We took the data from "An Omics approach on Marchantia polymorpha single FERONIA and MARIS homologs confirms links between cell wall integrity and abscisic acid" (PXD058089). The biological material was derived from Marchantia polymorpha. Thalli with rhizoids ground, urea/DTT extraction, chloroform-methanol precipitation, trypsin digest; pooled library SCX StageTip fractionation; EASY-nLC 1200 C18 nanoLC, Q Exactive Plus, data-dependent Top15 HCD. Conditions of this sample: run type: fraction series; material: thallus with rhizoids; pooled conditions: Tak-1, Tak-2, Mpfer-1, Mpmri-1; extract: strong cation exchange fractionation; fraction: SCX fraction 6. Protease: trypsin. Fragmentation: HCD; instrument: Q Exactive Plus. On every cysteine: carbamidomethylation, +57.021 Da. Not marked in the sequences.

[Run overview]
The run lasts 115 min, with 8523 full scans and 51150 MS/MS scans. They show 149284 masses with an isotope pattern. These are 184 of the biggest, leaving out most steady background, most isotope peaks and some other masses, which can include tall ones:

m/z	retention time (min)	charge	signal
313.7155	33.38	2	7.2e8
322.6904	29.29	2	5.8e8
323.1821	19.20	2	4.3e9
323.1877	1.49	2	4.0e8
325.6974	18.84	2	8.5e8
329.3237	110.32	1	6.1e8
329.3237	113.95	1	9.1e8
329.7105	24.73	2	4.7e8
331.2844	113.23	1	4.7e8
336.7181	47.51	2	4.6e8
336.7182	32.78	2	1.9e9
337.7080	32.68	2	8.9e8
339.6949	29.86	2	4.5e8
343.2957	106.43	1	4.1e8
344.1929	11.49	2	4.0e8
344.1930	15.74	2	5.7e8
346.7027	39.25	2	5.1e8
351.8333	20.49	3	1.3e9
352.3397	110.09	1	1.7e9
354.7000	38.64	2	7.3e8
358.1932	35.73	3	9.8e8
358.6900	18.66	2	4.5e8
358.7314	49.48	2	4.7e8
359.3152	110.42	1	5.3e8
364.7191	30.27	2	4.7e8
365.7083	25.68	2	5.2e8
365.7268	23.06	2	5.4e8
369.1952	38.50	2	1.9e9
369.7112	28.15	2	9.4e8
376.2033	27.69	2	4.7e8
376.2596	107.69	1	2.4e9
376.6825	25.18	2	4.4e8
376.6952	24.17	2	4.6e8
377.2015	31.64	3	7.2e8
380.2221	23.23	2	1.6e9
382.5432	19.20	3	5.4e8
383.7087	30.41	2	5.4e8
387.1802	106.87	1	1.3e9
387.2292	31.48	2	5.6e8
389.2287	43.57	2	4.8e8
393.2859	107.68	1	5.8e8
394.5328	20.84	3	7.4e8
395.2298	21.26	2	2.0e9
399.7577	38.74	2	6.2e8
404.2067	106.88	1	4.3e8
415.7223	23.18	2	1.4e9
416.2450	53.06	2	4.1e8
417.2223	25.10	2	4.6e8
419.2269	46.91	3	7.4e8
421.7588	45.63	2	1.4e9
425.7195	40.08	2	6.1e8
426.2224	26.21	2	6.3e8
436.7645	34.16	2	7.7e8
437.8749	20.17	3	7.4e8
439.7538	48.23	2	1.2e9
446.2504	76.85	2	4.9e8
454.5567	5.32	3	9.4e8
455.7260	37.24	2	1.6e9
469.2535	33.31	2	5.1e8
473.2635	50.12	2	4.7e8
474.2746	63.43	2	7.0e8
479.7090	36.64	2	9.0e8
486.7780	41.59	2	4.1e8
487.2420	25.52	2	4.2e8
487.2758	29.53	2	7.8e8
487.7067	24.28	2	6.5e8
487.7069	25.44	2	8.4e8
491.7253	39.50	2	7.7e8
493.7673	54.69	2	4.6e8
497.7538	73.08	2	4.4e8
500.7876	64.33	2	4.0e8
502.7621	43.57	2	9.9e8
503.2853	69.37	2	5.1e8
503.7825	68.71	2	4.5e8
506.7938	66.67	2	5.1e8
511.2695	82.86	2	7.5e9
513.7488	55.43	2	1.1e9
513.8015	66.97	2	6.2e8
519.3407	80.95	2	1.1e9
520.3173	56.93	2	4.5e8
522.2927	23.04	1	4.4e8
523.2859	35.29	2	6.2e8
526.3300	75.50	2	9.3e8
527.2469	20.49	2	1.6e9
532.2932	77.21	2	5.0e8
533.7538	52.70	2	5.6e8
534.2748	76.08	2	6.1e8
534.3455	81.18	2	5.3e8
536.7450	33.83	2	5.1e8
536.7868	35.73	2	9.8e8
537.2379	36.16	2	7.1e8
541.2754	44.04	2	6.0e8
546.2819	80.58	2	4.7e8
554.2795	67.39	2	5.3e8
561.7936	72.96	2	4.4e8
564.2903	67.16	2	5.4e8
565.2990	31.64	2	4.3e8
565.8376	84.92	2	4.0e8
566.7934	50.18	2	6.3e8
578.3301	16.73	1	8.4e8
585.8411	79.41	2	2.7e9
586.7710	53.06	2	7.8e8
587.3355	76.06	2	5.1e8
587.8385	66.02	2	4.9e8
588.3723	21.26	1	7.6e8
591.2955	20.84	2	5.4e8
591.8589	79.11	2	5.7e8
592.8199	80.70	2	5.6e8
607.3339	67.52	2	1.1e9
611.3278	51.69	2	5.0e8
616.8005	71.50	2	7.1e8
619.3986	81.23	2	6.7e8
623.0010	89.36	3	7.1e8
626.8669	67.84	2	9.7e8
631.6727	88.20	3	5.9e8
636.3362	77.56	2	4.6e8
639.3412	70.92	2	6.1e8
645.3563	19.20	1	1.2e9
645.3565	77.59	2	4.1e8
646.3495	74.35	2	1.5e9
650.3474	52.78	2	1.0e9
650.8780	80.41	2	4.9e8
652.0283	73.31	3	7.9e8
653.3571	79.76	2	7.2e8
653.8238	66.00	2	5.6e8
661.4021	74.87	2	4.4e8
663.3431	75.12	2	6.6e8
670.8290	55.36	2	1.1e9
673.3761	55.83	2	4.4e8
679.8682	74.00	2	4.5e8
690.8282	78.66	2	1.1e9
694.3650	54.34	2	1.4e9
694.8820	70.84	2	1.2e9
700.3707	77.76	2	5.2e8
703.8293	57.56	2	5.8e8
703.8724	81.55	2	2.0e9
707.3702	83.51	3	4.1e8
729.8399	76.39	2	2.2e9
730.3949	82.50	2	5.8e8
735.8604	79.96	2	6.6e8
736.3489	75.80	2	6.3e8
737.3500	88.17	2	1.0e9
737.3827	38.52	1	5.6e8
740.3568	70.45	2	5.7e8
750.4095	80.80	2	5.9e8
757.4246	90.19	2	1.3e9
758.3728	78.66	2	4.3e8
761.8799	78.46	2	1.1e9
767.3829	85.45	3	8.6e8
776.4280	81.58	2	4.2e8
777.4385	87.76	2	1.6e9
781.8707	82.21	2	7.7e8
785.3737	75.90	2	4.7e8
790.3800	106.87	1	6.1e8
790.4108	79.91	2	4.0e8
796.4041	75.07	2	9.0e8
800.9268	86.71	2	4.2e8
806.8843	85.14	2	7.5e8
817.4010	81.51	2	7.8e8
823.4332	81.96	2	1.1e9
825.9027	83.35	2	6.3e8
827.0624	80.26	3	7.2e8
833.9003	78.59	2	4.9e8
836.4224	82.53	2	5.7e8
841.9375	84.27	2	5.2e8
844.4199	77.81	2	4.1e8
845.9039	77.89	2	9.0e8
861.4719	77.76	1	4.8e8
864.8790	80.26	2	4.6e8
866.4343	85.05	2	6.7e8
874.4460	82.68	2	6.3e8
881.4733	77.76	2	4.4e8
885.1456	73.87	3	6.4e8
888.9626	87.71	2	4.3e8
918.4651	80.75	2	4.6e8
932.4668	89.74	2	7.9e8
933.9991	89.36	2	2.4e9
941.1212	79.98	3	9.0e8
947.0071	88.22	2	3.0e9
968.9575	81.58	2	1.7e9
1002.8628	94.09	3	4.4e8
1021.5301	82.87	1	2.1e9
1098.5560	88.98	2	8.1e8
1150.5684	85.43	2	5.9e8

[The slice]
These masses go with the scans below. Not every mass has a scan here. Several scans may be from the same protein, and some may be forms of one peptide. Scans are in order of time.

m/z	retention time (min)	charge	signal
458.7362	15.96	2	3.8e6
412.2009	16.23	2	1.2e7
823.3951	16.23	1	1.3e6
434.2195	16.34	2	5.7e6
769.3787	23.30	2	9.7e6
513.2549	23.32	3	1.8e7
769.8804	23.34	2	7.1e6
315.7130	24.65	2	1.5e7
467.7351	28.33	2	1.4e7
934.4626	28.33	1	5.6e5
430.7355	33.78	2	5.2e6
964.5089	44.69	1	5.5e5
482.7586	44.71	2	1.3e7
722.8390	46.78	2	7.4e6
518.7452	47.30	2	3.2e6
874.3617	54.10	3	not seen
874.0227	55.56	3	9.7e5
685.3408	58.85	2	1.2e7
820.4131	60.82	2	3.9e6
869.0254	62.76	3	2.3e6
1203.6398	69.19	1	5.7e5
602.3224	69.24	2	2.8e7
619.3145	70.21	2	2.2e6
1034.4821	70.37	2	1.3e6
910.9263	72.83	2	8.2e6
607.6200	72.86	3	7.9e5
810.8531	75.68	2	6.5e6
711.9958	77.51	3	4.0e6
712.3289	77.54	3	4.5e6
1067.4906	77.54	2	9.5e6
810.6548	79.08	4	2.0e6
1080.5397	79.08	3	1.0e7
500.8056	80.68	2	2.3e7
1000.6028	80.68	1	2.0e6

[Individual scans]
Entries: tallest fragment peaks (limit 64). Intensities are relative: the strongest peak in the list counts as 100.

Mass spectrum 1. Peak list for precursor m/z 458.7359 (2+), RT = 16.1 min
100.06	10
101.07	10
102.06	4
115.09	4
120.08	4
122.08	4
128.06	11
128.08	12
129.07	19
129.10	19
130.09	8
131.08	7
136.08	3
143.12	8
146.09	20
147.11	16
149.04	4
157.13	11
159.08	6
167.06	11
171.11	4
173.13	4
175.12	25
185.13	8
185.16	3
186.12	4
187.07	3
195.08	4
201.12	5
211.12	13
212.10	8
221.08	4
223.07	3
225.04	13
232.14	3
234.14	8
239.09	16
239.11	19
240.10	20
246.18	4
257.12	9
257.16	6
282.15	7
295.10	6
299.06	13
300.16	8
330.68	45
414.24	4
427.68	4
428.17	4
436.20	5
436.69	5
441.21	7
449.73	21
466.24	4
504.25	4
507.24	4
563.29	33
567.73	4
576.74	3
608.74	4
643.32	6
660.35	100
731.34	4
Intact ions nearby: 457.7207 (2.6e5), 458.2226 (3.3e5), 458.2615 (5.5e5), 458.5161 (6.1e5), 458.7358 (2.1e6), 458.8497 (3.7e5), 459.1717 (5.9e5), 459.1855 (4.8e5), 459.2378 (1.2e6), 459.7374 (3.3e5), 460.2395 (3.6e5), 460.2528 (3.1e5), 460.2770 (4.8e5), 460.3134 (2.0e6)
Peak labels:
- y1 +R, 175.12
- y3 +YQ, 466.24
- y4 +P, 563.29
- y4++, 282.15
- y5 +P, 660.35
- y5++, 330.68
- b2 +QQ, 257.12
- y5-NH3, 643.32
- b2-H2O, 239.11
- b2-NH3, 240.10
- a1, 101.07
- p-H2O++, 449.73
- Imm-Y, 136.08
Rank 1: QQPPYQR
Confidence in the match: 95%
Runners-up: none
Protein: Uncharacterized protein (AXG93_2584s1480, A0A176VGN8)

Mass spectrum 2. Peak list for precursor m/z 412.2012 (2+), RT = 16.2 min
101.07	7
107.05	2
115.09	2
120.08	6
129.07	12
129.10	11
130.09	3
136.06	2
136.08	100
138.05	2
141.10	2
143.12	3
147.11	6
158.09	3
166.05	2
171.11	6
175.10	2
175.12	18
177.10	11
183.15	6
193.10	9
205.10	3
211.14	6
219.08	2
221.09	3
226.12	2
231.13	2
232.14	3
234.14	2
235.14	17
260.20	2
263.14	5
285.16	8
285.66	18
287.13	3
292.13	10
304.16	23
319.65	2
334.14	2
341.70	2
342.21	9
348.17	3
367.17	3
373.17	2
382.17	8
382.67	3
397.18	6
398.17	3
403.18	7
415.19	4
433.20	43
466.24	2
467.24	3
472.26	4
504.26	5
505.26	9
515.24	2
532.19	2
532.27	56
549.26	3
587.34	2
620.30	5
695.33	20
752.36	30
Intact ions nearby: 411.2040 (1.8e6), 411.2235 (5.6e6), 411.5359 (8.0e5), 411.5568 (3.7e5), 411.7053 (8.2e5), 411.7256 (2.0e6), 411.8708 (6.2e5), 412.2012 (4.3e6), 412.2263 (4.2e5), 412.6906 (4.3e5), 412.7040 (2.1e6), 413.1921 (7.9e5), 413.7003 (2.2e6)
Peak labels:
- y1 +R, 175.12
- y2 +E, 304.16
- y3 +E, 433.20
- y4 +V, 532.27
- y5 +Y, 695.33
- y5++, 348.17
- y6 +G, 752.36
- b2 +AG, 129.07
- b3 +Y, 292.13
- y1-NH3, 158.09
- y2-NH3, 287.13
- y3-H2O, 415.19
- y4-NH3, 515.24
- a2, 101.07
- int(GY-CO), 193.10
- int(GY), 221.09
- int(YV-CO), 235.14
- int(YV), 263.14
- Imm-Y, 136.08
Rank 1: AGYVEER
Confidence in the match: 99%
Runners-up: none
Protein: Uncharacterized protein (AXG93_2584s1480, A0A176VGN8)

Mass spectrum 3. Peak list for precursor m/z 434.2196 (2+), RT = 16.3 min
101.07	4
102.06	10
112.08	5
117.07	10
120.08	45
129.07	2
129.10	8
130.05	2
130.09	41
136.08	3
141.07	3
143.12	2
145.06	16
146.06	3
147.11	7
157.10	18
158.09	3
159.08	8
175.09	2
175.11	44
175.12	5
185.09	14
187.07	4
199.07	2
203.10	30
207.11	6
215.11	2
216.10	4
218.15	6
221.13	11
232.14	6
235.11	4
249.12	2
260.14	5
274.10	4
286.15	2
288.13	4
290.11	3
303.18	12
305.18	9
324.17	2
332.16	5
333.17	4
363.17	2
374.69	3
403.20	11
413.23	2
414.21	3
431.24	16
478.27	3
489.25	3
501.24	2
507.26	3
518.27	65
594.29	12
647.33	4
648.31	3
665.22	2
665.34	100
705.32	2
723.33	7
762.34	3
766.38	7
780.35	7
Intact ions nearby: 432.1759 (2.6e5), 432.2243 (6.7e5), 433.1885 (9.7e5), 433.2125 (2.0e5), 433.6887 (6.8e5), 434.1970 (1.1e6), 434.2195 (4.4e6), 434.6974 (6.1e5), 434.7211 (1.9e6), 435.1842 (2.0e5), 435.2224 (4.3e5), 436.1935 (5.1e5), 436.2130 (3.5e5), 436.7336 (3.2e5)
Peak labels:
- y1 +R, 175.12
- y2 +G, 232.14
- y3 +A, 303.18
- y4 +Q, 431.24
- y5 +S, 518.27
- y6 +F, 665.34
- y6++, 333.17
- y7 +T, 766.38
- b2 +TT, 203.10
- y1-NH3, 158.09
- y2-NH3, 215.11
- y3-NH3, 286.15
- y4-H2O, 413.23
- y4-NH3, 414.21
- y5-NH3, 501.24
- y6-H2O, 647.33
- y6-NH3, 648.31
- y6-H2O++, 324.17
- y7-H2O++, 374.69
- b2-H2O, 185.09
- b3-H2O, 332.16
- a2, 175.11
- int(AG), 129.07
- int(FS-CO), 207.11
- int(SQ), 216.10
- int(TF-CO), 221.13
- int(FS), 235.11
- int(TF), 249.12
- int(FSQ), 363.17
- Imm-Q, 101.07
- Imm-F, 120.08
Rank 1: TTFSQAGR
Confidence in the match: 99%
Runners-up: none
Protein: Uncharacterized protein (AXG93_2584s1480, A0A176VGN8)

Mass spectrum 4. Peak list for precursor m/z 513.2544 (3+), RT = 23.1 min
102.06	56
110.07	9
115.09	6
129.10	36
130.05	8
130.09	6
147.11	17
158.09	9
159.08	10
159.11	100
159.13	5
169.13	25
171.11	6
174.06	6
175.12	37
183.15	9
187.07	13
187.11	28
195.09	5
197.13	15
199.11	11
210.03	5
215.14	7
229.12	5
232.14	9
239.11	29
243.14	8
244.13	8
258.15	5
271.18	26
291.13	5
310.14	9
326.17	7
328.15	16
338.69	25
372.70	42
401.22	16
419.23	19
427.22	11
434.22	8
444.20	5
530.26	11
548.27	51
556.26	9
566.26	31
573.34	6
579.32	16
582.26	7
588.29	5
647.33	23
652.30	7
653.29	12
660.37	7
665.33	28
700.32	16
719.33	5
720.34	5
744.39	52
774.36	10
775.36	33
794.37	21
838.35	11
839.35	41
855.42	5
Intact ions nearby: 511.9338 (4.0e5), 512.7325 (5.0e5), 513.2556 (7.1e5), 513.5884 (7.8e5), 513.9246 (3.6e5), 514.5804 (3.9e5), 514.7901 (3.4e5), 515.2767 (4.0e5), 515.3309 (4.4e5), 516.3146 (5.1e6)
Peak labels:
- y1 +K, 147.11
- y4 +GSQ, 419.23
- y5 +E, 548.27
- y6 +V, 647.33
- y7 +P, 744.39
- y7++, 372.70
- b2 +TH, 239.11
- b5 +PTE, 566.26
- b6 +V, 665.33
- b7 +E, 794.37
- y1-H2O, 129.10
- y1-NH3, 130.09
- y2-NH3, 258.15
- y4-H2O, 401.22
- y5-H2O, 530.26
- y8-H2O, 855.42
- int(PTE-H2O), 310.14
- int(VEP), 326.17
- int(PTE), 328.15
- int(PTEV), 427.22
- int(PTEVE), 556.26
- Imm-E, 102.06
- Imm-H, 110.07
Rank 1: THPTEVEPVEGSQK
Confidence in the match: 99%
Runners-up: none
Protein: Uncharacterized protein (AXG93_2584s1480, A0A176VGN8)

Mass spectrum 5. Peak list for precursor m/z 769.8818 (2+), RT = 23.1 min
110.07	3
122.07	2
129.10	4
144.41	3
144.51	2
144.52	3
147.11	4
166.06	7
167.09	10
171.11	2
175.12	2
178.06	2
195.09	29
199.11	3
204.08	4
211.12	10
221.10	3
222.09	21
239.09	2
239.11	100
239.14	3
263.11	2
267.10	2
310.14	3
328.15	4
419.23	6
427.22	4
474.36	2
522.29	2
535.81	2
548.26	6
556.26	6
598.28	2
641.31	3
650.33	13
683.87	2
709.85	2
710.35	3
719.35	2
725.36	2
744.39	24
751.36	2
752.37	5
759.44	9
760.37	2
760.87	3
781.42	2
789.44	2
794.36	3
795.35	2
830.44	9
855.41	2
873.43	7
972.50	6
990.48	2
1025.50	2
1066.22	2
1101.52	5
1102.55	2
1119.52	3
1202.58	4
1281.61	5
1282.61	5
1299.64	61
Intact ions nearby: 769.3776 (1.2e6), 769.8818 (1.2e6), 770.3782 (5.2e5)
Peak labels:
- y1 +K, 147.11
- y4 +GSQ, 419.23
- y5 +E, 548.26
- y7 +PV, 744.39
- y8 +E, 873.43
- y9 +V, 972.50
- y10 +E, 1101.52
- y11 +T, 1202.58
- y12 +P, 1299.64
- y12++, 650.33
- b2 +TH, 239.11
- b7, 794.36
- b9 +PV, 990.48
- b10 +E, 1119.52
- y1-H2O, 129.10
- y8-H2O, 855.41
- y12-H2O, 1281.61
- y12-NH3, 1282.61
- y12-H2O++, 641.31
- y13-H2O++, 709.85
- y13-NH3++, 710.35
- b2-H2O, 221.10
- a2, 211.12
- p-H2O++, 760.37
- p-NH3++, 760.87
- int(PT-CO), 171.11
- int(PT), 199.11
- int(PTE-H2O), 310.14
- int(PTE), 328.15
- int(PTEV), 427.22
- int(PTEVE), 556.26
- int(PVEGSQ), 598.28
- Imm-H, 110.07
Rank 1: THPTEVEPVEGSQK via the M+1 peak
Confidence in the match: 99%
Runners-up: none
Protein: Uncharacterized protein (AXG93_2584s1480, A0A176VGN8)

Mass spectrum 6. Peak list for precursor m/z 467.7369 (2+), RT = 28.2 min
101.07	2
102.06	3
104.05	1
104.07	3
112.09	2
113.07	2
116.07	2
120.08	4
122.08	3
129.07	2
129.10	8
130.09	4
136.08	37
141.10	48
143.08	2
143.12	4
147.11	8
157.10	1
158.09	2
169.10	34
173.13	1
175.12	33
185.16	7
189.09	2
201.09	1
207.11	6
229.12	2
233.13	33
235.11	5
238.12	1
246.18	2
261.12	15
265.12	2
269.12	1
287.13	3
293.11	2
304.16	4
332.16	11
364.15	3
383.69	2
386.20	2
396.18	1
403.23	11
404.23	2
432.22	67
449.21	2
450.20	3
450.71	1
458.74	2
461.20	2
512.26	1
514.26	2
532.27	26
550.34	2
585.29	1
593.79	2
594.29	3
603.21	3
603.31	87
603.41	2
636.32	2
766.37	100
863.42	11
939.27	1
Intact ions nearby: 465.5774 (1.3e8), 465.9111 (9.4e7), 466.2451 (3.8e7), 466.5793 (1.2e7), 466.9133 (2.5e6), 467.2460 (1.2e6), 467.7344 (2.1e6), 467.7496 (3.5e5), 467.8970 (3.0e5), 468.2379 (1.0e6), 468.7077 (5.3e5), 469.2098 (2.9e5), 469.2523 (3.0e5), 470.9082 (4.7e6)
Peak labels:
- y1 +R, 175.12
- y2 +E, 304.16
- y3 +V, 403.23
- y4 +E, 532.27
- y5 +A, 603.31
- y6 +Y, 766.37
- y6++, 383.69
- y7 +P, 863.42
- y7++, 432.22
- b2 +AP, 169.10
- b3 +Y, 332.16
- y1-NH3, 158.09
- y2-NH3, 287.13
- y3-NH3, 386.20
- y4-H2O, 514.26
- a2, 141.10
- int(AE), 201.09
- int(YA-CO), 207.11
- int(EV), 229.12
- int(PY-CO), 233.13
- int(YA), 235.11
- int(PY), 261.12
- int(YAE), 364.15
- int(PYAE), 461.20
- Imm-E, 102.06
- Imm-R-NH3, 112.09
- Imm-Y, 136.08
Rank 1: APYAEVER
Confidence in the match: 99%
Runners-up: none
Protein: Uncharacterized protein (AXG93_2584s1480, A0A176VGN8)

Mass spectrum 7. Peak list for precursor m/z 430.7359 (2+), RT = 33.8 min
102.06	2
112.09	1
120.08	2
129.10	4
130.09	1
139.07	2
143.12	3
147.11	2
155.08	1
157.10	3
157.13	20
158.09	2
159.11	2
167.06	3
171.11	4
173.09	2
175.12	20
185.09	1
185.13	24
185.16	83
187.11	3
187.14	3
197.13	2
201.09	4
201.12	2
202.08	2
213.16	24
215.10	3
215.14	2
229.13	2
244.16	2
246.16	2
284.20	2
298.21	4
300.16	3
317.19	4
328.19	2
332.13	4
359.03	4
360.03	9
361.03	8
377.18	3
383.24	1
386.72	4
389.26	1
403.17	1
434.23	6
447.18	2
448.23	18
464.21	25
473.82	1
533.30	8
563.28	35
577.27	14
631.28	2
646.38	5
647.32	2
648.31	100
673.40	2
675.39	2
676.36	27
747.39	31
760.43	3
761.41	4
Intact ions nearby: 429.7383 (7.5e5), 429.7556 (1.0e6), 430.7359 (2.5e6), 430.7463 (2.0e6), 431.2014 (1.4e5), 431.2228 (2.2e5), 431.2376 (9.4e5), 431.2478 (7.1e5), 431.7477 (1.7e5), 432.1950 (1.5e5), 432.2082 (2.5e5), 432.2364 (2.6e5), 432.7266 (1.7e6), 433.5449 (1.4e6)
Peak labels:
- y1 +R, 175.12
- y2 +A, 246.16
- y3 +A, 317.19
- y4 +M, 448.23
- y5 +E, 577.27
- y6 +A, 648.31
- b2 +LV, 213.16
- b3 +A, 284.20
- y1-NH3, 158.09
- y2-NH3, 229.13
- y6-NH3, 631.28
- a2, 185.16
- int(VA-CO), 143.12
- int(VA), 171.11
- int(AE-CO), 173.09
- int(AE), 201.09
- int(AEM), 332.13
- int(AEMA), 403.17
- Imm-E, 102.06
- Imm-R-NH3, 112.09
Rank 1: LVAEMAAR
Confidence in the match: 99%
Runners-up: none
Protein: Smr domain-containing protein (Mp_1g08510, A0AAF6AMY9)
Further peaks fit a co-eluting peptide: IAIVSSDR, 2+, precursor 430.75. Ions: b2 185.13, b3 298.21, y3 377.18, y4 464.21, y5 563.28, y6 676.36

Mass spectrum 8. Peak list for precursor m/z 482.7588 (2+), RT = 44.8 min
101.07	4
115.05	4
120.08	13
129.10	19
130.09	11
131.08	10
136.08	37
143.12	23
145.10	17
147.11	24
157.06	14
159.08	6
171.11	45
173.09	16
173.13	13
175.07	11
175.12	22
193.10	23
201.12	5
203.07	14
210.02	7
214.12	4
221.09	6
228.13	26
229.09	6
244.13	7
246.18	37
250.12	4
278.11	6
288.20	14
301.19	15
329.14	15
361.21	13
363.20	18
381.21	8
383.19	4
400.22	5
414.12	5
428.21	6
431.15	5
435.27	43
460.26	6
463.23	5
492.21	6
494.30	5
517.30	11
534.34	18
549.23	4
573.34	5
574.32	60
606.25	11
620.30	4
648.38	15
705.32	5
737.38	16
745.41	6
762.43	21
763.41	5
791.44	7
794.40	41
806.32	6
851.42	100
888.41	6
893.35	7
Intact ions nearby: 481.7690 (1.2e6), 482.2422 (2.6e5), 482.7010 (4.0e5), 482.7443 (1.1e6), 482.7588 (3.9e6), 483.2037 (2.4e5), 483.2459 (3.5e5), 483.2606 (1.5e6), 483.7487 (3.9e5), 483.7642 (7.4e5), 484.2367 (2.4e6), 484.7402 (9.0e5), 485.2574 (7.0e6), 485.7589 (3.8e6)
Peak labels:
- y1 +K, 147.11
- y2 +V, 246.18
- y3 +D, 361.21
- y5 +GV, 517.30
- y6 +G, 574.32
- y7 +Y, 737.38
- y8 +G, 794.40
- y9 +G, 851.42
- b2 +LG, 171.11
- b3 +G, 228.13
- y1-H2O, 129.10
- y1-NH3, 130.09
- a2, 143.12
- int(GG), 115.05
- int(GY-CO), 193.10
- int(GGV), 214.12
- int(GY), 221.09
- int(GGY), 278.11
- int(GGVD), 329.14
- Imm-Y, 136.08
Rank 1: LGGYGGVDVK
Confidence in the match: 99%
Runners-up: none
Protein: Uncharacterized protein (AXG93_2584s1480, A0A176VGN8)
Further peaks fit a co-eluting peptide: SDNNVFLR, 2+, precursor 482.74. Ions: y1 175.12, b2 203.07, y2 288.20, b4 431.15, y3 435.27, y4 534.34, y5 648.38, y6 762.43

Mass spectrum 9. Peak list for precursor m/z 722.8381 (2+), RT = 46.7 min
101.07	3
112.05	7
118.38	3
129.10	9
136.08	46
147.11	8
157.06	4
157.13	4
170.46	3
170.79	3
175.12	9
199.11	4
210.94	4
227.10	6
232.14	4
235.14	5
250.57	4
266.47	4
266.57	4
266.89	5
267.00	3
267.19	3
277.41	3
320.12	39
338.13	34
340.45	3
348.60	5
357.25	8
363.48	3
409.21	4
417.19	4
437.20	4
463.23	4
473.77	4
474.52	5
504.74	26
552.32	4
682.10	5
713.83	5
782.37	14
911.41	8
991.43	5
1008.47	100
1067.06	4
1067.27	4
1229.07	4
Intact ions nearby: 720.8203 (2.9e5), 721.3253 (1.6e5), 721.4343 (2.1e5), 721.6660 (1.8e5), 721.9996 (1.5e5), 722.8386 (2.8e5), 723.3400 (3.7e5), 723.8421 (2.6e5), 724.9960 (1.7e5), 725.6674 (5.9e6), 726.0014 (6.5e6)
Peak labels:
- y1 +R, 175.12
- y8, 782.37
- y9 +E, 911.41
- y10 +P, 1008.47
- y10++, 504.74
- b3 +SSY, 338.13
- b4 +V, 437.20
- b2-H2O, 157.06
- b3-H2O, 320.12
- a4, 409.21
- p-H2O++, 713.83
- int(PE-CO), 199.11
- int(PE), 227.10
- Imm-Y, 136.08
Rank 1: SSYVPEGGATAYSR
Confidence in the match: 90%
Runners-up: none
Protein: Uncharacterized protein (AXG93_2584s1480, A0A176VGN8)

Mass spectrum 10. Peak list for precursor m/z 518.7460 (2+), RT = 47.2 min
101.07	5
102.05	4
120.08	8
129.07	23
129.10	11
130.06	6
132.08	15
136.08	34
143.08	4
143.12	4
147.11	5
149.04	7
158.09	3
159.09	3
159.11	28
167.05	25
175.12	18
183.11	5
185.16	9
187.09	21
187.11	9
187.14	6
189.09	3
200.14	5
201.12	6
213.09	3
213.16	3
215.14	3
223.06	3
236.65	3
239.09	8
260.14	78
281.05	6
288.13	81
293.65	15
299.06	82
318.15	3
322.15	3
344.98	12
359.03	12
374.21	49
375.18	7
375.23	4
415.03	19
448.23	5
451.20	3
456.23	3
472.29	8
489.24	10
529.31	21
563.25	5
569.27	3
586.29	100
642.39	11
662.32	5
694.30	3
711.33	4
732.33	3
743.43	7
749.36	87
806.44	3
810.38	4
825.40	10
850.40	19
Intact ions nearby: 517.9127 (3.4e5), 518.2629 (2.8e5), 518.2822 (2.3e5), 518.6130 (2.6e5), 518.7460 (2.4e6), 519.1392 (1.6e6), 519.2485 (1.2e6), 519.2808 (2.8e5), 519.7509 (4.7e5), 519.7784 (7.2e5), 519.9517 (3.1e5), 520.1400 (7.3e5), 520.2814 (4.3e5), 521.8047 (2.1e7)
Peak labels:
- y1 +R, 175.12
- y4 +AGA, 374.21
- y5 +D, 489.24
- y6 +P, 586.29
- y6++, 293.65
- y7 +Y, 749.36
- y7++, 375.18
- b2 +TW, 288.13
- b3 +Y, 451.20
- y1-NH3, 158.09
- y6-NH3, 569.27
- y7-NH3, 732.33
- a2, 260.14
- int(AG-CO), 101.07
- int(AG), 129.07
- int(PD), 213.09
- Imm-Y, 136.08
- Imm-W, 159.09
Rank 1: TWYPDAGAR
Confidence in the match: 99%
Runners-up: none
Protein: Uncharacterized protein (AXG93_2584s1480, A0A176VGN8)

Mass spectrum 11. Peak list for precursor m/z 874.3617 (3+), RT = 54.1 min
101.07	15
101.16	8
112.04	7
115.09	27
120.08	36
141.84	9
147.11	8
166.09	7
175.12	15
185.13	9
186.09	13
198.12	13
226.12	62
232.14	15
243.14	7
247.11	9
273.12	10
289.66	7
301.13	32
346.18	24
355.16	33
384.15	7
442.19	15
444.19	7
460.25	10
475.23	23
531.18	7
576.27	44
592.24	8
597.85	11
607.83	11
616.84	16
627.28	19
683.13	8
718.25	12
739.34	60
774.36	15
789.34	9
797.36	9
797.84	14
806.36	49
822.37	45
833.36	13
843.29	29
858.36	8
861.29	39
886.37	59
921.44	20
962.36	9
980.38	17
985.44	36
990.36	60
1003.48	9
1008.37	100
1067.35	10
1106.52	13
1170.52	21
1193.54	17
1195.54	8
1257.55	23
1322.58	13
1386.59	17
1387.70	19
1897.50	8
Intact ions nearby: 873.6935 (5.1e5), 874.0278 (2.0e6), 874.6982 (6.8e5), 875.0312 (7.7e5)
Peak labels:
- y1 +R, 175.12
- y2 +G, 232.14
- y3 +N, 346.18
- y4 +E, 475.23
- y5 +T, 576.27
- y6 +Y, 739.34
- y7 +M[Oxidation], 886.37
- y8 +V, 985.44
- y10 +GQ, 1170.52
- y11 +S, 1257.55
- y12 +E, 1386.59
- y14++ +PQ, 806.36
- b2 +YH, 301.13
- b4 +DD, 531.18
- b8, 861.29
- b9 +F, 1008.37
- y7-CH4SO, 822.37
- y8-CH4SO, 921.44
- y10-CH4SO, 1106.52
- y14-CH4SO++, 774.36
- y14-H2O++, 797.36
- y14-NH3++, 797.84
- b8-H2O, 843.29
- b9-H2O, 990.36
- b16-H2O++, 858.36
- a9, 980.38
- int(GQ), 186.09
- int(PQ-CO), 198.12
- int(PQ), 226.12
- int(VM[Oxidation]), 247.11
- int(SGQ), 273.12
- int(PQE), 355.16
- int(PQES), 442.19
- Imm-Q, 101.07
- Imm-F, 120.08
Rank 1: YHDDGEGSFPQESGQVM[Oxidation]YTENGR via the M+2 peak
Confidence in the match: 99%
Runners-up: none
Protein: Uncharacterized protein (AXG93_2584s1480, A0A176VGN8)

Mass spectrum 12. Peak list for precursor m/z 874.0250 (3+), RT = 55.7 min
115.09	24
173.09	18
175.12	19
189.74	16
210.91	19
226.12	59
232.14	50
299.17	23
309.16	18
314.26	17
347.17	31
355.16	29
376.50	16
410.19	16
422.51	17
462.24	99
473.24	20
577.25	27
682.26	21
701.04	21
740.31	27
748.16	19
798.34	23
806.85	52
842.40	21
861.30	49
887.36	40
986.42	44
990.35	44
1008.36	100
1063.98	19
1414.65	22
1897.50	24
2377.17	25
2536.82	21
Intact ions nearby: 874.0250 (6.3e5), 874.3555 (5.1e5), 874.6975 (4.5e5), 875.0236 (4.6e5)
Peak labels:
- y1 +R, 175.12
- y2 +G, 232.14
- y3 +N[Deamidated], 347.17
- y5 +TE, 577.25
- y6 +Y, 740.31
- y7 +M[Oxidation], 887.36
- y8 +V, 986.42
- y14++, 806.85
- b8, 861.30
- b9 +F, 1008.36
- y14-NH3++, 798.34
- b9-H2O, 990.35
- int(PQ), 226.12
- int(PQE), 355.16
Rank 1: YHDDGEGSFPQESGQVM[Oxidation]YTEN[Deamidated]GR
Confidence in the match: 90%
Runners-up: none
Protein: Uncharacterized protein (AXG93_2584s1480, A0A176VGN8)

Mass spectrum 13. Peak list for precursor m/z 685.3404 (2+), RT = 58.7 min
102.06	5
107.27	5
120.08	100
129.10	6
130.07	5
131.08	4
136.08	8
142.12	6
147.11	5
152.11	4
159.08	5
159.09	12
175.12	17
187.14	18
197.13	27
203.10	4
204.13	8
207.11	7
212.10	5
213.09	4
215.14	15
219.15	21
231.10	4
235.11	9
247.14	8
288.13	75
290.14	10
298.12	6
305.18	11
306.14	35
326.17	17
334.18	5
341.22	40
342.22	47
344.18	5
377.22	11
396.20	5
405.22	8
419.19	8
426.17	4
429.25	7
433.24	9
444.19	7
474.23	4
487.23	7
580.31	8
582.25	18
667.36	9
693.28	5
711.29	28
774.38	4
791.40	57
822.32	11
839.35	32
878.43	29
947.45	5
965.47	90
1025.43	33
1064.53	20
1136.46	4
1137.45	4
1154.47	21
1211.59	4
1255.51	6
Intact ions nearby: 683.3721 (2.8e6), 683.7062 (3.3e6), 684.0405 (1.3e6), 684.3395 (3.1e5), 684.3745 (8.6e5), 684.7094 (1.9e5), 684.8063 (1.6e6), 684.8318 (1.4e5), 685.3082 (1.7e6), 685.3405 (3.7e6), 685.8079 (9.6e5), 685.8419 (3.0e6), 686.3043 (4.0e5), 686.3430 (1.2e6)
Peak labels:
- y1 +K, 147.11
- y2 +G, 204.13
- y3 +T, 305.18
- y4 +Q, 433.24
- y5 +F, 580.31
- y7 +PN, 791.40
- y7++, 396.20
- y8 +S, 878.43
- y9 +S, 965.47
- y10 +V, 1064.53
- b2 +AS, 159.08
- b3 +F, 306.14
- b4 +V, 405.22
- y1-H2O, 129.10
- y7-NH3, 774.38
- y9-H2O, 947.45
- b3-H2O, 288.13
- b5-H2O, 474.23
- a2, 131.08
- a4, 377.22
- int(SF-CO), 207.11
- int(PN), 212.10
- int(FV-CO), 219.15
- int(SF), 235.11
- int(FV), 247.14
- int(SFV), 334.18
- int(PNFQ), 487.23
- Imm-F, 120.08
Rank 1: ASFVSSPNFQTGK
Confidence in the match: 99%
Runners-up: none
Protein: Smr domain-containing protein (Mp_1g08510, A0AAF6AMY9)
Further peaks fit a co-eluting peptide: LTEWQEYEDR, 2+, precursor 684.81. Ions: y1 175.12, b2 215.14, y2 290.14, b3 344.18, y3 419.19, y4 582.25, y5 711.29, y6 839.35, y7 1025.43, y8 1154.47

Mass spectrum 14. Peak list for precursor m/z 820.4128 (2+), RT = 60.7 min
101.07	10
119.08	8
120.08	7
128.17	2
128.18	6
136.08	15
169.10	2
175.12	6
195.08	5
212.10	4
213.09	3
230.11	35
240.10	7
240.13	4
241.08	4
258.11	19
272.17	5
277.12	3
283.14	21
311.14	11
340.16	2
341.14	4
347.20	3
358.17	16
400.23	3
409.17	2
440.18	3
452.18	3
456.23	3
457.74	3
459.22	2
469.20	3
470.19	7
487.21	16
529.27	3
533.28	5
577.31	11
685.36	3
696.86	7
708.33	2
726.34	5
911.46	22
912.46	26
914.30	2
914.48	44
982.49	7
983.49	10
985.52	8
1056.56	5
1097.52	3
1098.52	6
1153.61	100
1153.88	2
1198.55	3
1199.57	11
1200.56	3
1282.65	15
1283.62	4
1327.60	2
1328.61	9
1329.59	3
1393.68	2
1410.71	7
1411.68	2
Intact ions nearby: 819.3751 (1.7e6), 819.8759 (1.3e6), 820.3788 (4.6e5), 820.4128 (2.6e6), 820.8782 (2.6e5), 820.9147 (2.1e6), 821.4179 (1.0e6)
Peak labels:
- y1 +R, 175.12
- y3 +TA, 347.20
- y4 +W, 533.28
- y8, 914.48
- y8++, 457.74
- y9 +A, 985.52
- y10 +A, 1056.56
- y11 +P, 1153.61
- y11++, 577.31
- y12 +E, 1282.65
- y13 +Q, 1410.71
- b2 +TQ, 230.11
- b3 +Q, 358.17
- b4 +E, 487.21
- b7 +PAA, 726.34
- y13-NH3, 1393.68
- y13-H2O++, 696.86
- b2-H2O, 212.10
- b2-NH3, 213.09
- b3-H2O, 340.16
- b3-NH3, 341.14
- b4-H2O, 469.20
- b4-NH3, 470.19
- b7-H2O, 708.33
- a4, 459.22
- int(PA), 169.10
- int(QE-H2O), 240.10
- int(PAA), 240.13
- int(QE), 258.11
- Imm-Q, 101.07
Rank 1: TQQEPAAPANVWTAR
Confidence in the match: 99%
Runners-up: none
Protein: Uncharacterized protein (AXG93_2584s1480, A0A176VGN8)

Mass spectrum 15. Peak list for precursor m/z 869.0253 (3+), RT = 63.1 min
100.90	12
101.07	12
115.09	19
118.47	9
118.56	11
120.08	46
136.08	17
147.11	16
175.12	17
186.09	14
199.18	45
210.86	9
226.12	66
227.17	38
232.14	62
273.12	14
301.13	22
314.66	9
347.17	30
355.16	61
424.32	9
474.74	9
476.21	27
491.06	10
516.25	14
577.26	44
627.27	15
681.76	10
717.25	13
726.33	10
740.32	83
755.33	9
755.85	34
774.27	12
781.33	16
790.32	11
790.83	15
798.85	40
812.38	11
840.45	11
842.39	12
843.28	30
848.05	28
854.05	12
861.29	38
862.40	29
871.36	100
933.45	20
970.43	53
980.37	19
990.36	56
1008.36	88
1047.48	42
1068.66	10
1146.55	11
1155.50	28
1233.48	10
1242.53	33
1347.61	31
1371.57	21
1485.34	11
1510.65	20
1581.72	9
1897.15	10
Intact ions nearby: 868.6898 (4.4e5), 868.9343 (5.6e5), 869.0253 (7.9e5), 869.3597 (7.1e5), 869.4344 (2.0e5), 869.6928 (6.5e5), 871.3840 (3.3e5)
Peak labels:
- y1 +R, 175.12
- y2 +G, 232.14
- y3 +N[Deamidated], 347.17
- y4 +E, 476.21
- y5 +T, 577.26
- y6 +Y, 740.32
- y7 +M, 871.36
- y8 +V, 970.43
- y10 +GQ, 1155.50
- y11 +S, 1242.53
- y12 +E, 1371.57
- y14++ +PQ, 798.85
- b2 +YH, 301.13
- b6, 717.25
- b7 +G, 774.27
- b8 +S, 861.29
- b9 +F, 1008.36
- b11 +PQ, 1233.48
- b12++ +E, 681.76
- b8-H2O, 843.28
- b9-H2O, 990.36
- a9, 980.37
- int(GQ), 186.09
- int(PQ), 226.12
- int(SGQ), 273.12
- int(PQE), 355.16
- int(PQESGQ), 627.27
- Imm-Q, 101.07
- Imm-F, 120.08
- Imm-Y, 136.08
Rank 1: YHDDGEGSFPQESGQVMYTEN[Deamidated]GR via the M+1 peak
Confidence in the match: 90%
Runners-up: none
Protein: Uncharacterized protein (AXG93_2584s1480, A0A176VGN8)

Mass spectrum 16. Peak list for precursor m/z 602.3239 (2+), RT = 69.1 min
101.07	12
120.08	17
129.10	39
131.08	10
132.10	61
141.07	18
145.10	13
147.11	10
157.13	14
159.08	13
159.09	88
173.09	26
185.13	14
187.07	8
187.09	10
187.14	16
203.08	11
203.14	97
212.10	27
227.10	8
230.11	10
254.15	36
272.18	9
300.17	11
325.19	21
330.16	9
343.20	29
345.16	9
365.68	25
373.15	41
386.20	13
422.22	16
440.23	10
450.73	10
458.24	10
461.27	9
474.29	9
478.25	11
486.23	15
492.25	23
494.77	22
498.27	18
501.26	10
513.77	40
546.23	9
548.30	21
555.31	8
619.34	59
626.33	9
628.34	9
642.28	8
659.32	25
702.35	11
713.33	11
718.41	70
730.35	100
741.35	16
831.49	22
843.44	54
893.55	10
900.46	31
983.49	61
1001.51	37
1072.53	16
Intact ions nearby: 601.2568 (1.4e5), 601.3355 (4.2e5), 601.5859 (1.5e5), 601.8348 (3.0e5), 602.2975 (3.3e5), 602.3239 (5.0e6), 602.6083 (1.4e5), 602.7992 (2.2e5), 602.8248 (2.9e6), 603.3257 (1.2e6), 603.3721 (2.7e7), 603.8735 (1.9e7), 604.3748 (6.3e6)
Peak labels:
- y1 +K, 147.11
- y5, 461.27
- y6 +S, 548.30
- y7 +A, 619.34
- y8 +V, 718.41
- y9 +L, 831.49
- b2 +AD, 187.07
- b3 +W, 373.15
- b4 +L, 486.23
- y1-H2O, 129.10
- a2, 159.08
- a3, 345.16
- a4, 458.24
- Imm-W, 159.09
Rank 1: ADWLVASGASVK
Confidence in the match: 99%
Runners-up: none
Protein: Smr domain-containing protein (Mp_1g08510, A0AAF6AMY9)
Further peaks fit a co-eluting peptide: MAFLDGAPPER, 2+, precursor 602.30. Ions: b2 203.08, y4 498.27, y6 626.33, y7 741.35, y9 1001.51, y10 1072.53

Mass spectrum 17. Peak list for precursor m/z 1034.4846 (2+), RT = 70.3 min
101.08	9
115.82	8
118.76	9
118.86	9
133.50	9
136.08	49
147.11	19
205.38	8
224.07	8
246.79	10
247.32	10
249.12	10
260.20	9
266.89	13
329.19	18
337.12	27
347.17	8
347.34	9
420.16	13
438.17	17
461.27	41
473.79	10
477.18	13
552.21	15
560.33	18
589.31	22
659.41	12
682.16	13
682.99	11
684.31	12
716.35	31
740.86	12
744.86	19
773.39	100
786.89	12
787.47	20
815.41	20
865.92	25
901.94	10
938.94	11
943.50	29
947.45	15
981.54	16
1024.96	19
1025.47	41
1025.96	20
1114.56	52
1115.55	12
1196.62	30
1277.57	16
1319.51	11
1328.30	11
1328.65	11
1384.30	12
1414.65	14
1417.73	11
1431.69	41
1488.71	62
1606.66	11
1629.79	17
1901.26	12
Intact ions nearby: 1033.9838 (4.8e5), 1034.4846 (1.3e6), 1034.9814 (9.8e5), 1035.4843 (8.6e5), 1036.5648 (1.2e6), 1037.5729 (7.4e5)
Peak labels:
- y3 +GPR, 329.19
- y5 +PY, 589.31
- y7 +PS, 773.39
- y9 +GL, 943.50
- y11 +GN, 1114.56
- y14 +PGY, 1431.69
- y14++, 716.35
- y15 +G, 1488.71
- y15++, 744.86
- y19++, 947.45
- y14-NH3, 1414.65
- y19-NH3++, 938.94
- p-H2O++, 1025.47
- p-NH3++, 1025.96
- Imm-Y, 136.08
Rank 1: SSGQGYGPGYGNGLPSPYGPR
Confidence in the match: 90%
Runners-up: none
Protein: Uncharacterized protein (AXG93_2584s1480, A0A176VGN8)

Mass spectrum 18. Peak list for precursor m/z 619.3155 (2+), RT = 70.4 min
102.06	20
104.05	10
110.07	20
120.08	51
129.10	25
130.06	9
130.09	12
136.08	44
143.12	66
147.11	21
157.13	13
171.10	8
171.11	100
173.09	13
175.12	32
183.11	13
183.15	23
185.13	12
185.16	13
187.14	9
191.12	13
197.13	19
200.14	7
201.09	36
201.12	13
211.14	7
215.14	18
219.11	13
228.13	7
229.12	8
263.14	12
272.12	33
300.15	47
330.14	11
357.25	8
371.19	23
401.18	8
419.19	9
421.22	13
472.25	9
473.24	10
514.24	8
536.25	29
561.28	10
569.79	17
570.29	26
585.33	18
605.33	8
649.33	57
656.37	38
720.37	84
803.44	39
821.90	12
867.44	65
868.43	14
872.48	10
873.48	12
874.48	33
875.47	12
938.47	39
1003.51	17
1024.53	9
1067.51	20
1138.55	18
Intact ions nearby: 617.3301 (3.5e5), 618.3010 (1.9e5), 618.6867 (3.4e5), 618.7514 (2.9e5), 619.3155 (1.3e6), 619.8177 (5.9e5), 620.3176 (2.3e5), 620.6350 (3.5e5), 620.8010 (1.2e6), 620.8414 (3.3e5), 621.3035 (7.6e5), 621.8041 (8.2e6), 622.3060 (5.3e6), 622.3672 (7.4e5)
Peak labels:
- y1 +R, 175.12
- y3 +M[Oxidation]V, 421.22
- y4 +D, 536.25
- y5 +L, 649.33
- y6 +A, 720.37
- y7 +F, 867.44
- y8 +A, 938.47
- y9 +E, 1067.51
- y10 +A, 1138.55
- b2 +VA, 171.11
- b3 +E, 300.15
- b4 +A, 371.19
- y5-CH4SO, 585.33
- y6-CH4SO, 656.37
- y7-CH4SO, 803.44
- y8-CH4SO, 874.48
- y9-CH4SO, 1003.51
- a2, 143.12
- int(AL-CO), 157.13
- int(AE-CO), 173.09
- int(AL), 185.13
- int(AF-CO), 191.12
- int(AE), 201.09
- int(LD-CO), 201.12
- int(AF), 219.11
- int(LD), 229.12
- int(AEA), 272.12
- int(AEAF), 419.19
- Imm-E, 102.06
- Imm-M, 104.05
- Imm-F, 120.08
Rank 1: VAEAFALDM[Oxidation]VR
Confidence in the match: 99%
Runners-up: none
Protein: Smr domain-containing protein (Mp_1g08510, A0AAF6AMY9)

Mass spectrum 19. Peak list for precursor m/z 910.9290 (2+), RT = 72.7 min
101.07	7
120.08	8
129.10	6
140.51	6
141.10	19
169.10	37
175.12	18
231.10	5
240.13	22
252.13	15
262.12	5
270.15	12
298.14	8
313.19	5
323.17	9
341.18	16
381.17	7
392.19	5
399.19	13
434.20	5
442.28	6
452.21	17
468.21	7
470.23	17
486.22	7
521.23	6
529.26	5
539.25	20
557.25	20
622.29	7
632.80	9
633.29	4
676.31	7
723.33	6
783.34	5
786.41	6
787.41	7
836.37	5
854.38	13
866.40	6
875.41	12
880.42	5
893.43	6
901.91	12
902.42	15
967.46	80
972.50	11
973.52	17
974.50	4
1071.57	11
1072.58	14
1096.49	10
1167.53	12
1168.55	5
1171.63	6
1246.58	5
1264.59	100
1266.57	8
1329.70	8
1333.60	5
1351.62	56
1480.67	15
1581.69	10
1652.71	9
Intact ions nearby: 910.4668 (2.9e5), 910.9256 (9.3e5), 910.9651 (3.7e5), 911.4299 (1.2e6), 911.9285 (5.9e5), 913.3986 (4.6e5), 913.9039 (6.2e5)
Peak labels:
- y1 +R, 175.12
- y5, 622.29
- y6 +T, 723.33
- y8 +PF, 967.46
- y9 +E, 1096.49
- y10 +A, 1167.53
- y11 +P, 1264.59
- y11++, 632.80
- y12 +S, 1351.62
- y12++, 676.31
- y13 +E, 1480.67
- y14 +T, 1581.69
- y16++ +PA, 875.41
- b2 +AP, 169.10
- b3 +A, 240.13
- b4 +T, 341.18
- b5 +E, 470.23
- b6 +S, 557.25
- b9 +PAE, 854.38
- y11-H2O, 1246.58
- y12-H2O, 1333.60
- y16-H2O++, 866.40
- b4-H2O, 323.17
- b5-H2O, 452.21
- b6-H2O, 539.25
- b9-H2O, 836.37
- a2, 141.10
- a4, 313.19
- a6, 529.26
- p-H2O++, 901.91
- p-NH3++, 902.42
- int(TE), 231.10
- int(PAT-H2O), 252.13
- int(PAT), 270.15
- int(PAE), 298.14
- int(PATE), 399.19
- int(PATES), 486.22
- Imm-F, 120.08
Rank 1: APATESPAEPFTSSSWR
Confidence in the match: 99%
Runners-up: none
Protein: Uncharacterized protein (AXG93_2584s1480, A0A176VGN8)

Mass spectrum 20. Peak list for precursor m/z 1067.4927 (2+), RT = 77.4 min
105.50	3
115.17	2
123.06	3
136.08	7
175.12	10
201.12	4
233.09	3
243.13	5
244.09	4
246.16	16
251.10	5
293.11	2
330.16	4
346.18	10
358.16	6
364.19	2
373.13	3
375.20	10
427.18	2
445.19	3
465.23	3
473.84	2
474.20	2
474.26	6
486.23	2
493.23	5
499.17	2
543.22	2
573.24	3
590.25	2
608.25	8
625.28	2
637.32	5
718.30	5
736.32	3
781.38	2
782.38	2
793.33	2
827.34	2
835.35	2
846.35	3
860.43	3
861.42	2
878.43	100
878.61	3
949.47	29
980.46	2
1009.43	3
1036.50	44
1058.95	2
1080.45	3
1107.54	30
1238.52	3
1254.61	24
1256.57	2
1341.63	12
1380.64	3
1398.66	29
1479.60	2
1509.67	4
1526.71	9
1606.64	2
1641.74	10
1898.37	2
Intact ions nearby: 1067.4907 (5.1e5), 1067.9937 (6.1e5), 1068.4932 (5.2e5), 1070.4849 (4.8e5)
Peak labels:
- y1 +R, 175.12
- y2 +A, 246.16
- y3 +E, 375.20
- y4 +V, 474.26
- y5 +Y, 637.32
- y7 +GS, 781.38
- y8 +P, 878.43
- y9 +A, 949.47
- y10 +S, 1036.50
- y11 +A, 1107.54
- y12 +F, 1254.61
- y13 +S, 1341.63
- y14 +G, 1398.66
- y15 +Q, 1526.71
- y16 +D, 1641.74
- b2 +YS, 251.10
- b3 +L, 364.19
- b4 +E, 493.23
- b5 +D, 608.25
- b6 +Q, 736.32
- b7 +G, 793.33
- y8-H2O, 860.43
- y8-NH3, 861.42
- y14-H2O, 1380.64
- b2-H2O, 233.09
- b3-H2O, 346.18
- b5-H2O, 590.25
- b6-H2O, 718.30
- b9-H2O, 1009.43
- b10-H2O, 1080.45
- b12-H2O, 1238.52
- a4, 465.23
- int(SL), 201.12
- int(LE), 243.13
- int(DQ), 244.09
- int(SLE), 330.16
- int(LED), 358.16
- int(EDQ), 373.13
- int(SLED), 445.19
- Imm-Y, 136.08
- y7 isotope, 782.38
Rank 1: YSLEDQGSFASAPGSYVEAR
Confidence in the match: 99%
Runners-up: none
Protein: Uncharacterized protein (AXG93_2584s1480, A0A176VGN8)

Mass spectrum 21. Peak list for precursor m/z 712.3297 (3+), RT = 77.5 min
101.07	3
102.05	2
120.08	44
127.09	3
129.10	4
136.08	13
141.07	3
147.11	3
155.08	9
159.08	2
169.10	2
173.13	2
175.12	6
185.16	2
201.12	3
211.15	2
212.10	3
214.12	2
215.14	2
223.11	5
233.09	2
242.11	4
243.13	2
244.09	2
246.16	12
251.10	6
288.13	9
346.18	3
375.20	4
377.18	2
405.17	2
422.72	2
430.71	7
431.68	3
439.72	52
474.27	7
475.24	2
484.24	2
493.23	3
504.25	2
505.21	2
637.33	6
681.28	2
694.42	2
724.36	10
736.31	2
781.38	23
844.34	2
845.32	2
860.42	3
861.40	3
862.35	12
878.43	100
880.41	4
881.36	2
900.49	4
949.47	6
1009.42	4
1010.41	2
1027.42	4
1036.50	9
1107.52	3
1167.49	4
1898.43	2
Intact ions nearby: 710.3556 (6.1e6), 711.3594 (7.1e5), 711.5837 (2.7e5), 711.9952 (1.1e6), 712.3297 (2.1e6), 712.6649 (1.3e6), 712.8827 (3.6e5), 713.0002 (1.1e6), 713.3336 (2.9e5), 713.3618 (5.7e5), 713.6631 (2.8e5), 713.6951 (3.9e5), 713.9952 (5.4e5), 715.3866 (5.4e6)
Peak labels:
- y1 +R, 175.12
- y2 +A, 246.16
- y3 +E, 375.20
- y4 +V, 474.27
- y5 +Y, 637.33
- y6 +S, 724.36
- y7 +G, 781.38
- y8 +P, 878.43
- y8++, 439.72
- y9 +A, 949.47
- y9++, 475.24
- y10 +S, 1036.50
- b2 +YS, 251.10
- b4 +LE, 493.23
- b6 +DQ, 736.31
- y8-H2O, 860.42
- y8-NH3, 861.40
- y8-H2O++, 430.71
- b2-H2O, 233.09
- b3-H2O, 346.18
- b8-H2O, 862.35
- b9-H2O, 1009.42
- b9-NH3, 1010.41
- b11-H2O, 1167.49
- a2, 223.11
- int(PG-CO), 127.09
- int(AS-H2O), 141.07
- int(PG), 155.08
- int(AS), 159.08
- int(AP), 169.10
- int(SL-CO), 173.13
- int(SL), 201.12
- int(LE-CO), 215.14
- int(PGS), 242.11
- int(LE), 243.13
- int(DQ), 244.09
- int(FASA), 377.18
- int(PGSY), 405.17
- Imm-Q, 101.07
- Imm-E, 102.05
- Imm-F, 120.08
- Imm-Y, 136.08
Rank 1: YSLEDQGSFASAPGSYVEAR via the M+1 peak
Confidence in the match: 99%
Runners-up: none
Protein: Uncharacterized protein (AXG93_2584s1480, A0A176VGN8)

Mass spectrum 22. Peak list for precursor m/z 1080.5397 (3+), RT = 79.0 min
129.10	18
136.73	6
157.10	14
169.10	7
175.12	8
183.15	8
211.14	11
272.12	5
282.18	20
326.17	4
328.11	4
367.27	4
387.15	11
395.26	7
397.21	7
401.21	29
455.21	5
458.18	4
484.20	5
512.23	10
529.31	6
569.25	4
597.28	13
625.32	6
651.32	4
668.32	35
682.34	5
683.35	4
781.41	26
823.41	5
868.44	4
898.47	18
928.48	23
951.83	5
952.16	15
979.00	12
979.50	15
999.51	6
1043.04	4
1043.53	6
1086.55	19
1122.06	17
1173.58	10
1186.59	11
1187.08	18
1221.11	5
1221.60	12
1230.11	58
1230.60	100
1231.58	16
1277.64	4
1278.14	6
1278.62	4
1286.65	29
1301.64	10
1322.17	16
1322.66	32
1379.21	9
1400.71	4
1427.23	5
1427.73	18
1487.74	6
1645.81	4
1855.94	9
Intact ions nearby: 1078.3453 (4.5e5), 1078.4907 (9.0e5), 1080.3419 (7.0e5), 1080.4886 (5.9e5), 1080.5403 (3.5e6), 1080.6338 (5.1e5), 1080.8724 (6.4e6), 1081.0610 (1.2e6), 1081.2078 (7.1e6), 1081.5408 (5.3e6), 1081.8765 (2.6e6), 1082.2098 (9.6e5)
Peak labels:
- y1 +R, 175.12
- y3 +PE, 401.21
- y4 +K, 529.31
- y8, 898.47
- y9 +T, 999.51
- y10 +S, 1086.55
- y11 +S, 1173.58
- y12 +Q, 1301.64
- y12++, 651.32
- y13 +V, 1400.71
- y14 +S, 1487.74
- y16 +SA, 1645.81
- y16++, 823.41
- y18 +PL, 1855.94
- y18++, 928.48
- y19++ +T, 979.00
- y22++ +ASQ, 1122.06
- y23++ +E, 1186.59
- y24++ +S, 1230.11
- y25++ +I, 1286.65
- y26++ +A, 1322.17
- y28++ +PL, 1427.23
- b2 +GV, 157.10
- b3 +D, 272.12
- b4 +D, 387.15
- b5 +P, 484.20
- b6 +L, 597.28
- b7 +A, 668.32
- b8 +I, 781.41
- b9 +S, 868.44
- y25-H2O++, 1277.64
- y25-NH3++, 1278.14
- a2, 129.10
- int(PL-CO), 183.15
- int(PL), 211.14
- int(PLA), 282.18
- int(DPL), 326.17
- int(DDP), 328.11
- int(PLAI), 395.26
- int(DPLA), 397.21
- y19++ isotope, 979.50
- y23++ isotope, 1187.08
- y24++ isotope, 1230.60
- y26++ isotope, 1322.66
Rank 1: GVDDPLAISEASQTPLSASVQSSTPNSAKPER
Confidence in the match: 99%
Runners-up: none
Protein: Uncharacterized protein (AXG93_2584s1480, A0A176VGN8)

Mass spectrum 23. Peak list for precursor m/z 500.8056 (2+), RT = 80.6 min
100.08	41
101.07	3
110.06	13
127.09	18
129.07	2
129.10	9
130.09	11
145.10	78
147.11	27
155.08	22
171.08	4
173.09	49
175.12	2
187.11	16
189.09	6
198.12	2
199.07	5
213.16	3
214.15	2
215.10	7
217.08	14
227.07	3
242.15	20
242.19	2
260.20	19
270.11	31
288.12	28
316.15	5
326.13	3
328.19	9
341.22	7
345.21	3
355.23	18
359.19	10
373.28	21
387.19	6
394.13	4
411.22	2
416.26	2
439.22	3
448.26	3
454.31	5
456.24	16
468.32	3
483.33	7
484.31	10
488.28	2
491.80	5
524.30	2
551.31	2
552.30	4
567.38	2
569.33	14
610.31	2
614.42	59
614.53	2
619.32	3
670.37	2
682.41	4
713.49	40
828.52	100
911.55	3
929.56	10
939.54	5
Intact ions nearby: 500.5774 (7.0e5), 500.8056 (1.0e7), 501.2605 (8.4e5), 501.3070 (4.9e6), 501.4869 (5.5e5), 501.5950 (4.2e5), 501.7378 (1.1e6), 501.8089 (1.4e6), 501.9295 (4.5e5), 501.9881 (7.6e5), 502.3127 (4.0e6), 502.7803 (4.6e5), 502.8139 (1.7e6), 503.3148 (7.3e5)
Peak labels:
- y1 +K, 147.11
- y2 +L, 260.20
- y3 +L, 373.28
- y5 +LQ, 614.42
- y6 +V, 713.49
- y7 +D, 828.52
- y8 +T, 929.56
- b2 +AT, 173.09
- b3 +D, 288.12
- b4 +V, 387.19
- y1-H2O, 129.10
- y1-NH3, 130.09
- y2-H2O, 242.19
- y4-H2O, 483.33
- y4-NH3, 484.31
- y8-H2O, 911.55
- b2-H2O, 155.08
- b3-H2O, 270.11
- b6-H2O, 610.31
- a2, 145.10
- a4, 359.19
- p-H2O++, 491.80
- int(DV-CO), 187.11
- int(TD-CO), 189.09
- int(TD-H2O), 199.07
- int(VL), 213.16
- int(LQ-CO), 214.15
- int(DV), 215.10
- int(TD), 217.08
- int(LQ), 242.15
- int(TDV), 316.15
- int(DVL), 328.19
- int(VLQ), 341.22
- int(LQL), 355.23
- int(DVLQ), 456.24
- int(LQLL), 468.32
- Imm-Q, 101.07
Rank 1: ATDVLQLLK
Confidence in the match: 99%
Runners-up: none
Protein: Smr domain-containing protein (Mp_1g08510, A0AAF6AMY9)

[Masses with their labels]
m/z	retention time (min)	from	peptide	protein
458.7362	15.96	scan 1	QQPPYQR	Uncharacterized protein (A0A176VGN8)
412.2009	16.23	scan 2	AGYVEER	Uncharacterized protein (A0A176VGN8)
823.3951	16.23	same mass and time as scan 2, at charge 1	AGYVEER	Uncharacterized protein (A0A176VGN8)
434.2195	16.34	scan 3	TTFSQAGR	Uncharacterized protein (A0A176VGN8)
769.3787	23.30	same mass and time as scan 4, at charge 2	THPTEVEPVEGSQK	Uncharacterized protein (A0A176VGN8)
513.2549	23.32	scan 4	THPTEVEPVEGSQK	Uncharacterized protein (A0A176VGN8)
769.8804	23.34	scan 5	THPTEVEPVEGSQK via the M+1 peak	Uncharacterized protein (A0A176VGN8)
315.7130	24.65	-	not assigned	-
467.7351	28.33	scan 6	APYAEVER	Uncharacterized protein (A0A176VGN8)
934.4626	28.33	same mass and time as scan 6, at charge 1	APYAEVER	Uncharacterized protein (A0A176VGN8)
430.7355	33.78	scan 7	LVAEMAAR	Smr domain-containing protein (A0AAF6AMY9)
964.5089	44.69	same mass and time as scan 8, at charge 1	LGGYGGVDVK	Uncharacterized protein (A0A176VGN8)
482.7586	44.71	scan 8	LGGYGGVDVK	Uncharacterized protein (A0A176VGN8)
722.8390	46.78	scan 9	SSYVPEGGATAYSR	Uncharacterized protein (A0A176VGN8)
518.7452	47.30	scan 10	TWYPDAGAR	Uncharacterized protein (A0A176VGN8)
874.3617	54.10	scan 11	YHDDGEGSFPQESGQVM[Oxidation]YTENGR via the M+2 peak	Uncharacterized protein (A0A176VGN8)
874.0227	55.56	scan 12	YHDDGEGSFPQESGQVM[Oxidation]YTEN[Deamidated]GR	Uncharacterized protein (A0A176VGN8)
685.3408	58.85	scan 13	ASFVSSPNFQTGK	Smr domain-containing protein (A0AAF6AMY9)
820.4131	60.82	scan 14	TQQEPAAPANVWTAR	Uncharacterized protein (A0A176VGN8)
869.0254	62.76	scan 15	YHDDGEGSFPQESGQVMYTEN[Deamidated]GR via the M+1 peak	Uncharacterized protein (A0A176VGN8)
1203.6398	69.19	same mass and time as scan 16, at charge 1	ADWLVASGASVK	Smr domain-containing protein (A0AAF6AMY9)
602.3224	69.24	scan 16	ADWLVASGASVK	Smr domain-containing protein (A0AAF6AMY9)
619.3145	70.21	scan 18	VAEAFALDM[Oxidation]VR	Smr domain-containing protein (A0AAF6AMY9)
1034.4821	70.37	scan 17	SSGQGYGPGYGNGLPSPYGPR	Uncharacterized protein (A0A176VGN8)
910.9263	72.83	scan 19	APATESPAEPFTSSSWR	Uncharacterized protein (A0A176VGN8)
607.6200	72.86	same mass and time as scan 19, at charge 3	APATESPAEPFTSSSWR	Uncharacterized protein (A0A176VGN8)
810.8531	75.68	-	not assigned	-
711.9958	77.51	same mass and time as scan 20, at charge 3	YSLEDQGSFASAPGSYVEAR	Uncharacterized protein (A0A176VGN8)
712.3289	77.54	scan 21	YSLEDQGSFASAPGSYVEAR via the M+1 peak	Uncharacterized protein (A0A176VGN8)
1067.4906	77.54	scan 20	YSLEDQGSFASAPGSYVEAR	Uncharacterized protein (A0A176VGN8)
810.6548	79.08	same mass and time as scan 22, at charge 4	GVDDPLAISEASQTPLSASVQSSTPNSAKPER	Uncharacterized protein (A0A176VGN8)
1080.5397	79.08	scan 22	GVDDPLAISEASQTPLSASVQSSTPNSAKPER	Uncharacterized protein (A0A176VGN8)
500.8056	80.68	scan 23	ATDVLQLLK	Smr domain-containing protein (A0AAF6AMY9)
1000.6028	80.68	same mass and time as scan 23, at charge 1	ATDVLQLLK	Smr domain-containing protein (A0AAF6AMY9)

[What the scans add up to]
- Scans 1, 2, 3, 4, 5, 6, 8, 9, 10, 11, 12, 14, 15, 17, 19, 20, 21 and 22: 14 peptides of Uncharacterized protein (AXG93_2584s1480, A0A176VGN8). These scans cover residues 132-151, 199-205, 261-275, 283-299, 393-400, 407-413, 418-426, 488-495, 552-588, 743-756, 776-807, 983-1003 and 1044-1053 of its 1089 residues.
- Scans 7, 13, 16, 18 and 23: 5 peptides of Smr domain-containing protein (Mp_1g08510, A0AAF6AMY9). These scans cover residues 94-106, 174-182, 254-264, 468-475 and 738-749 of its 769 residues.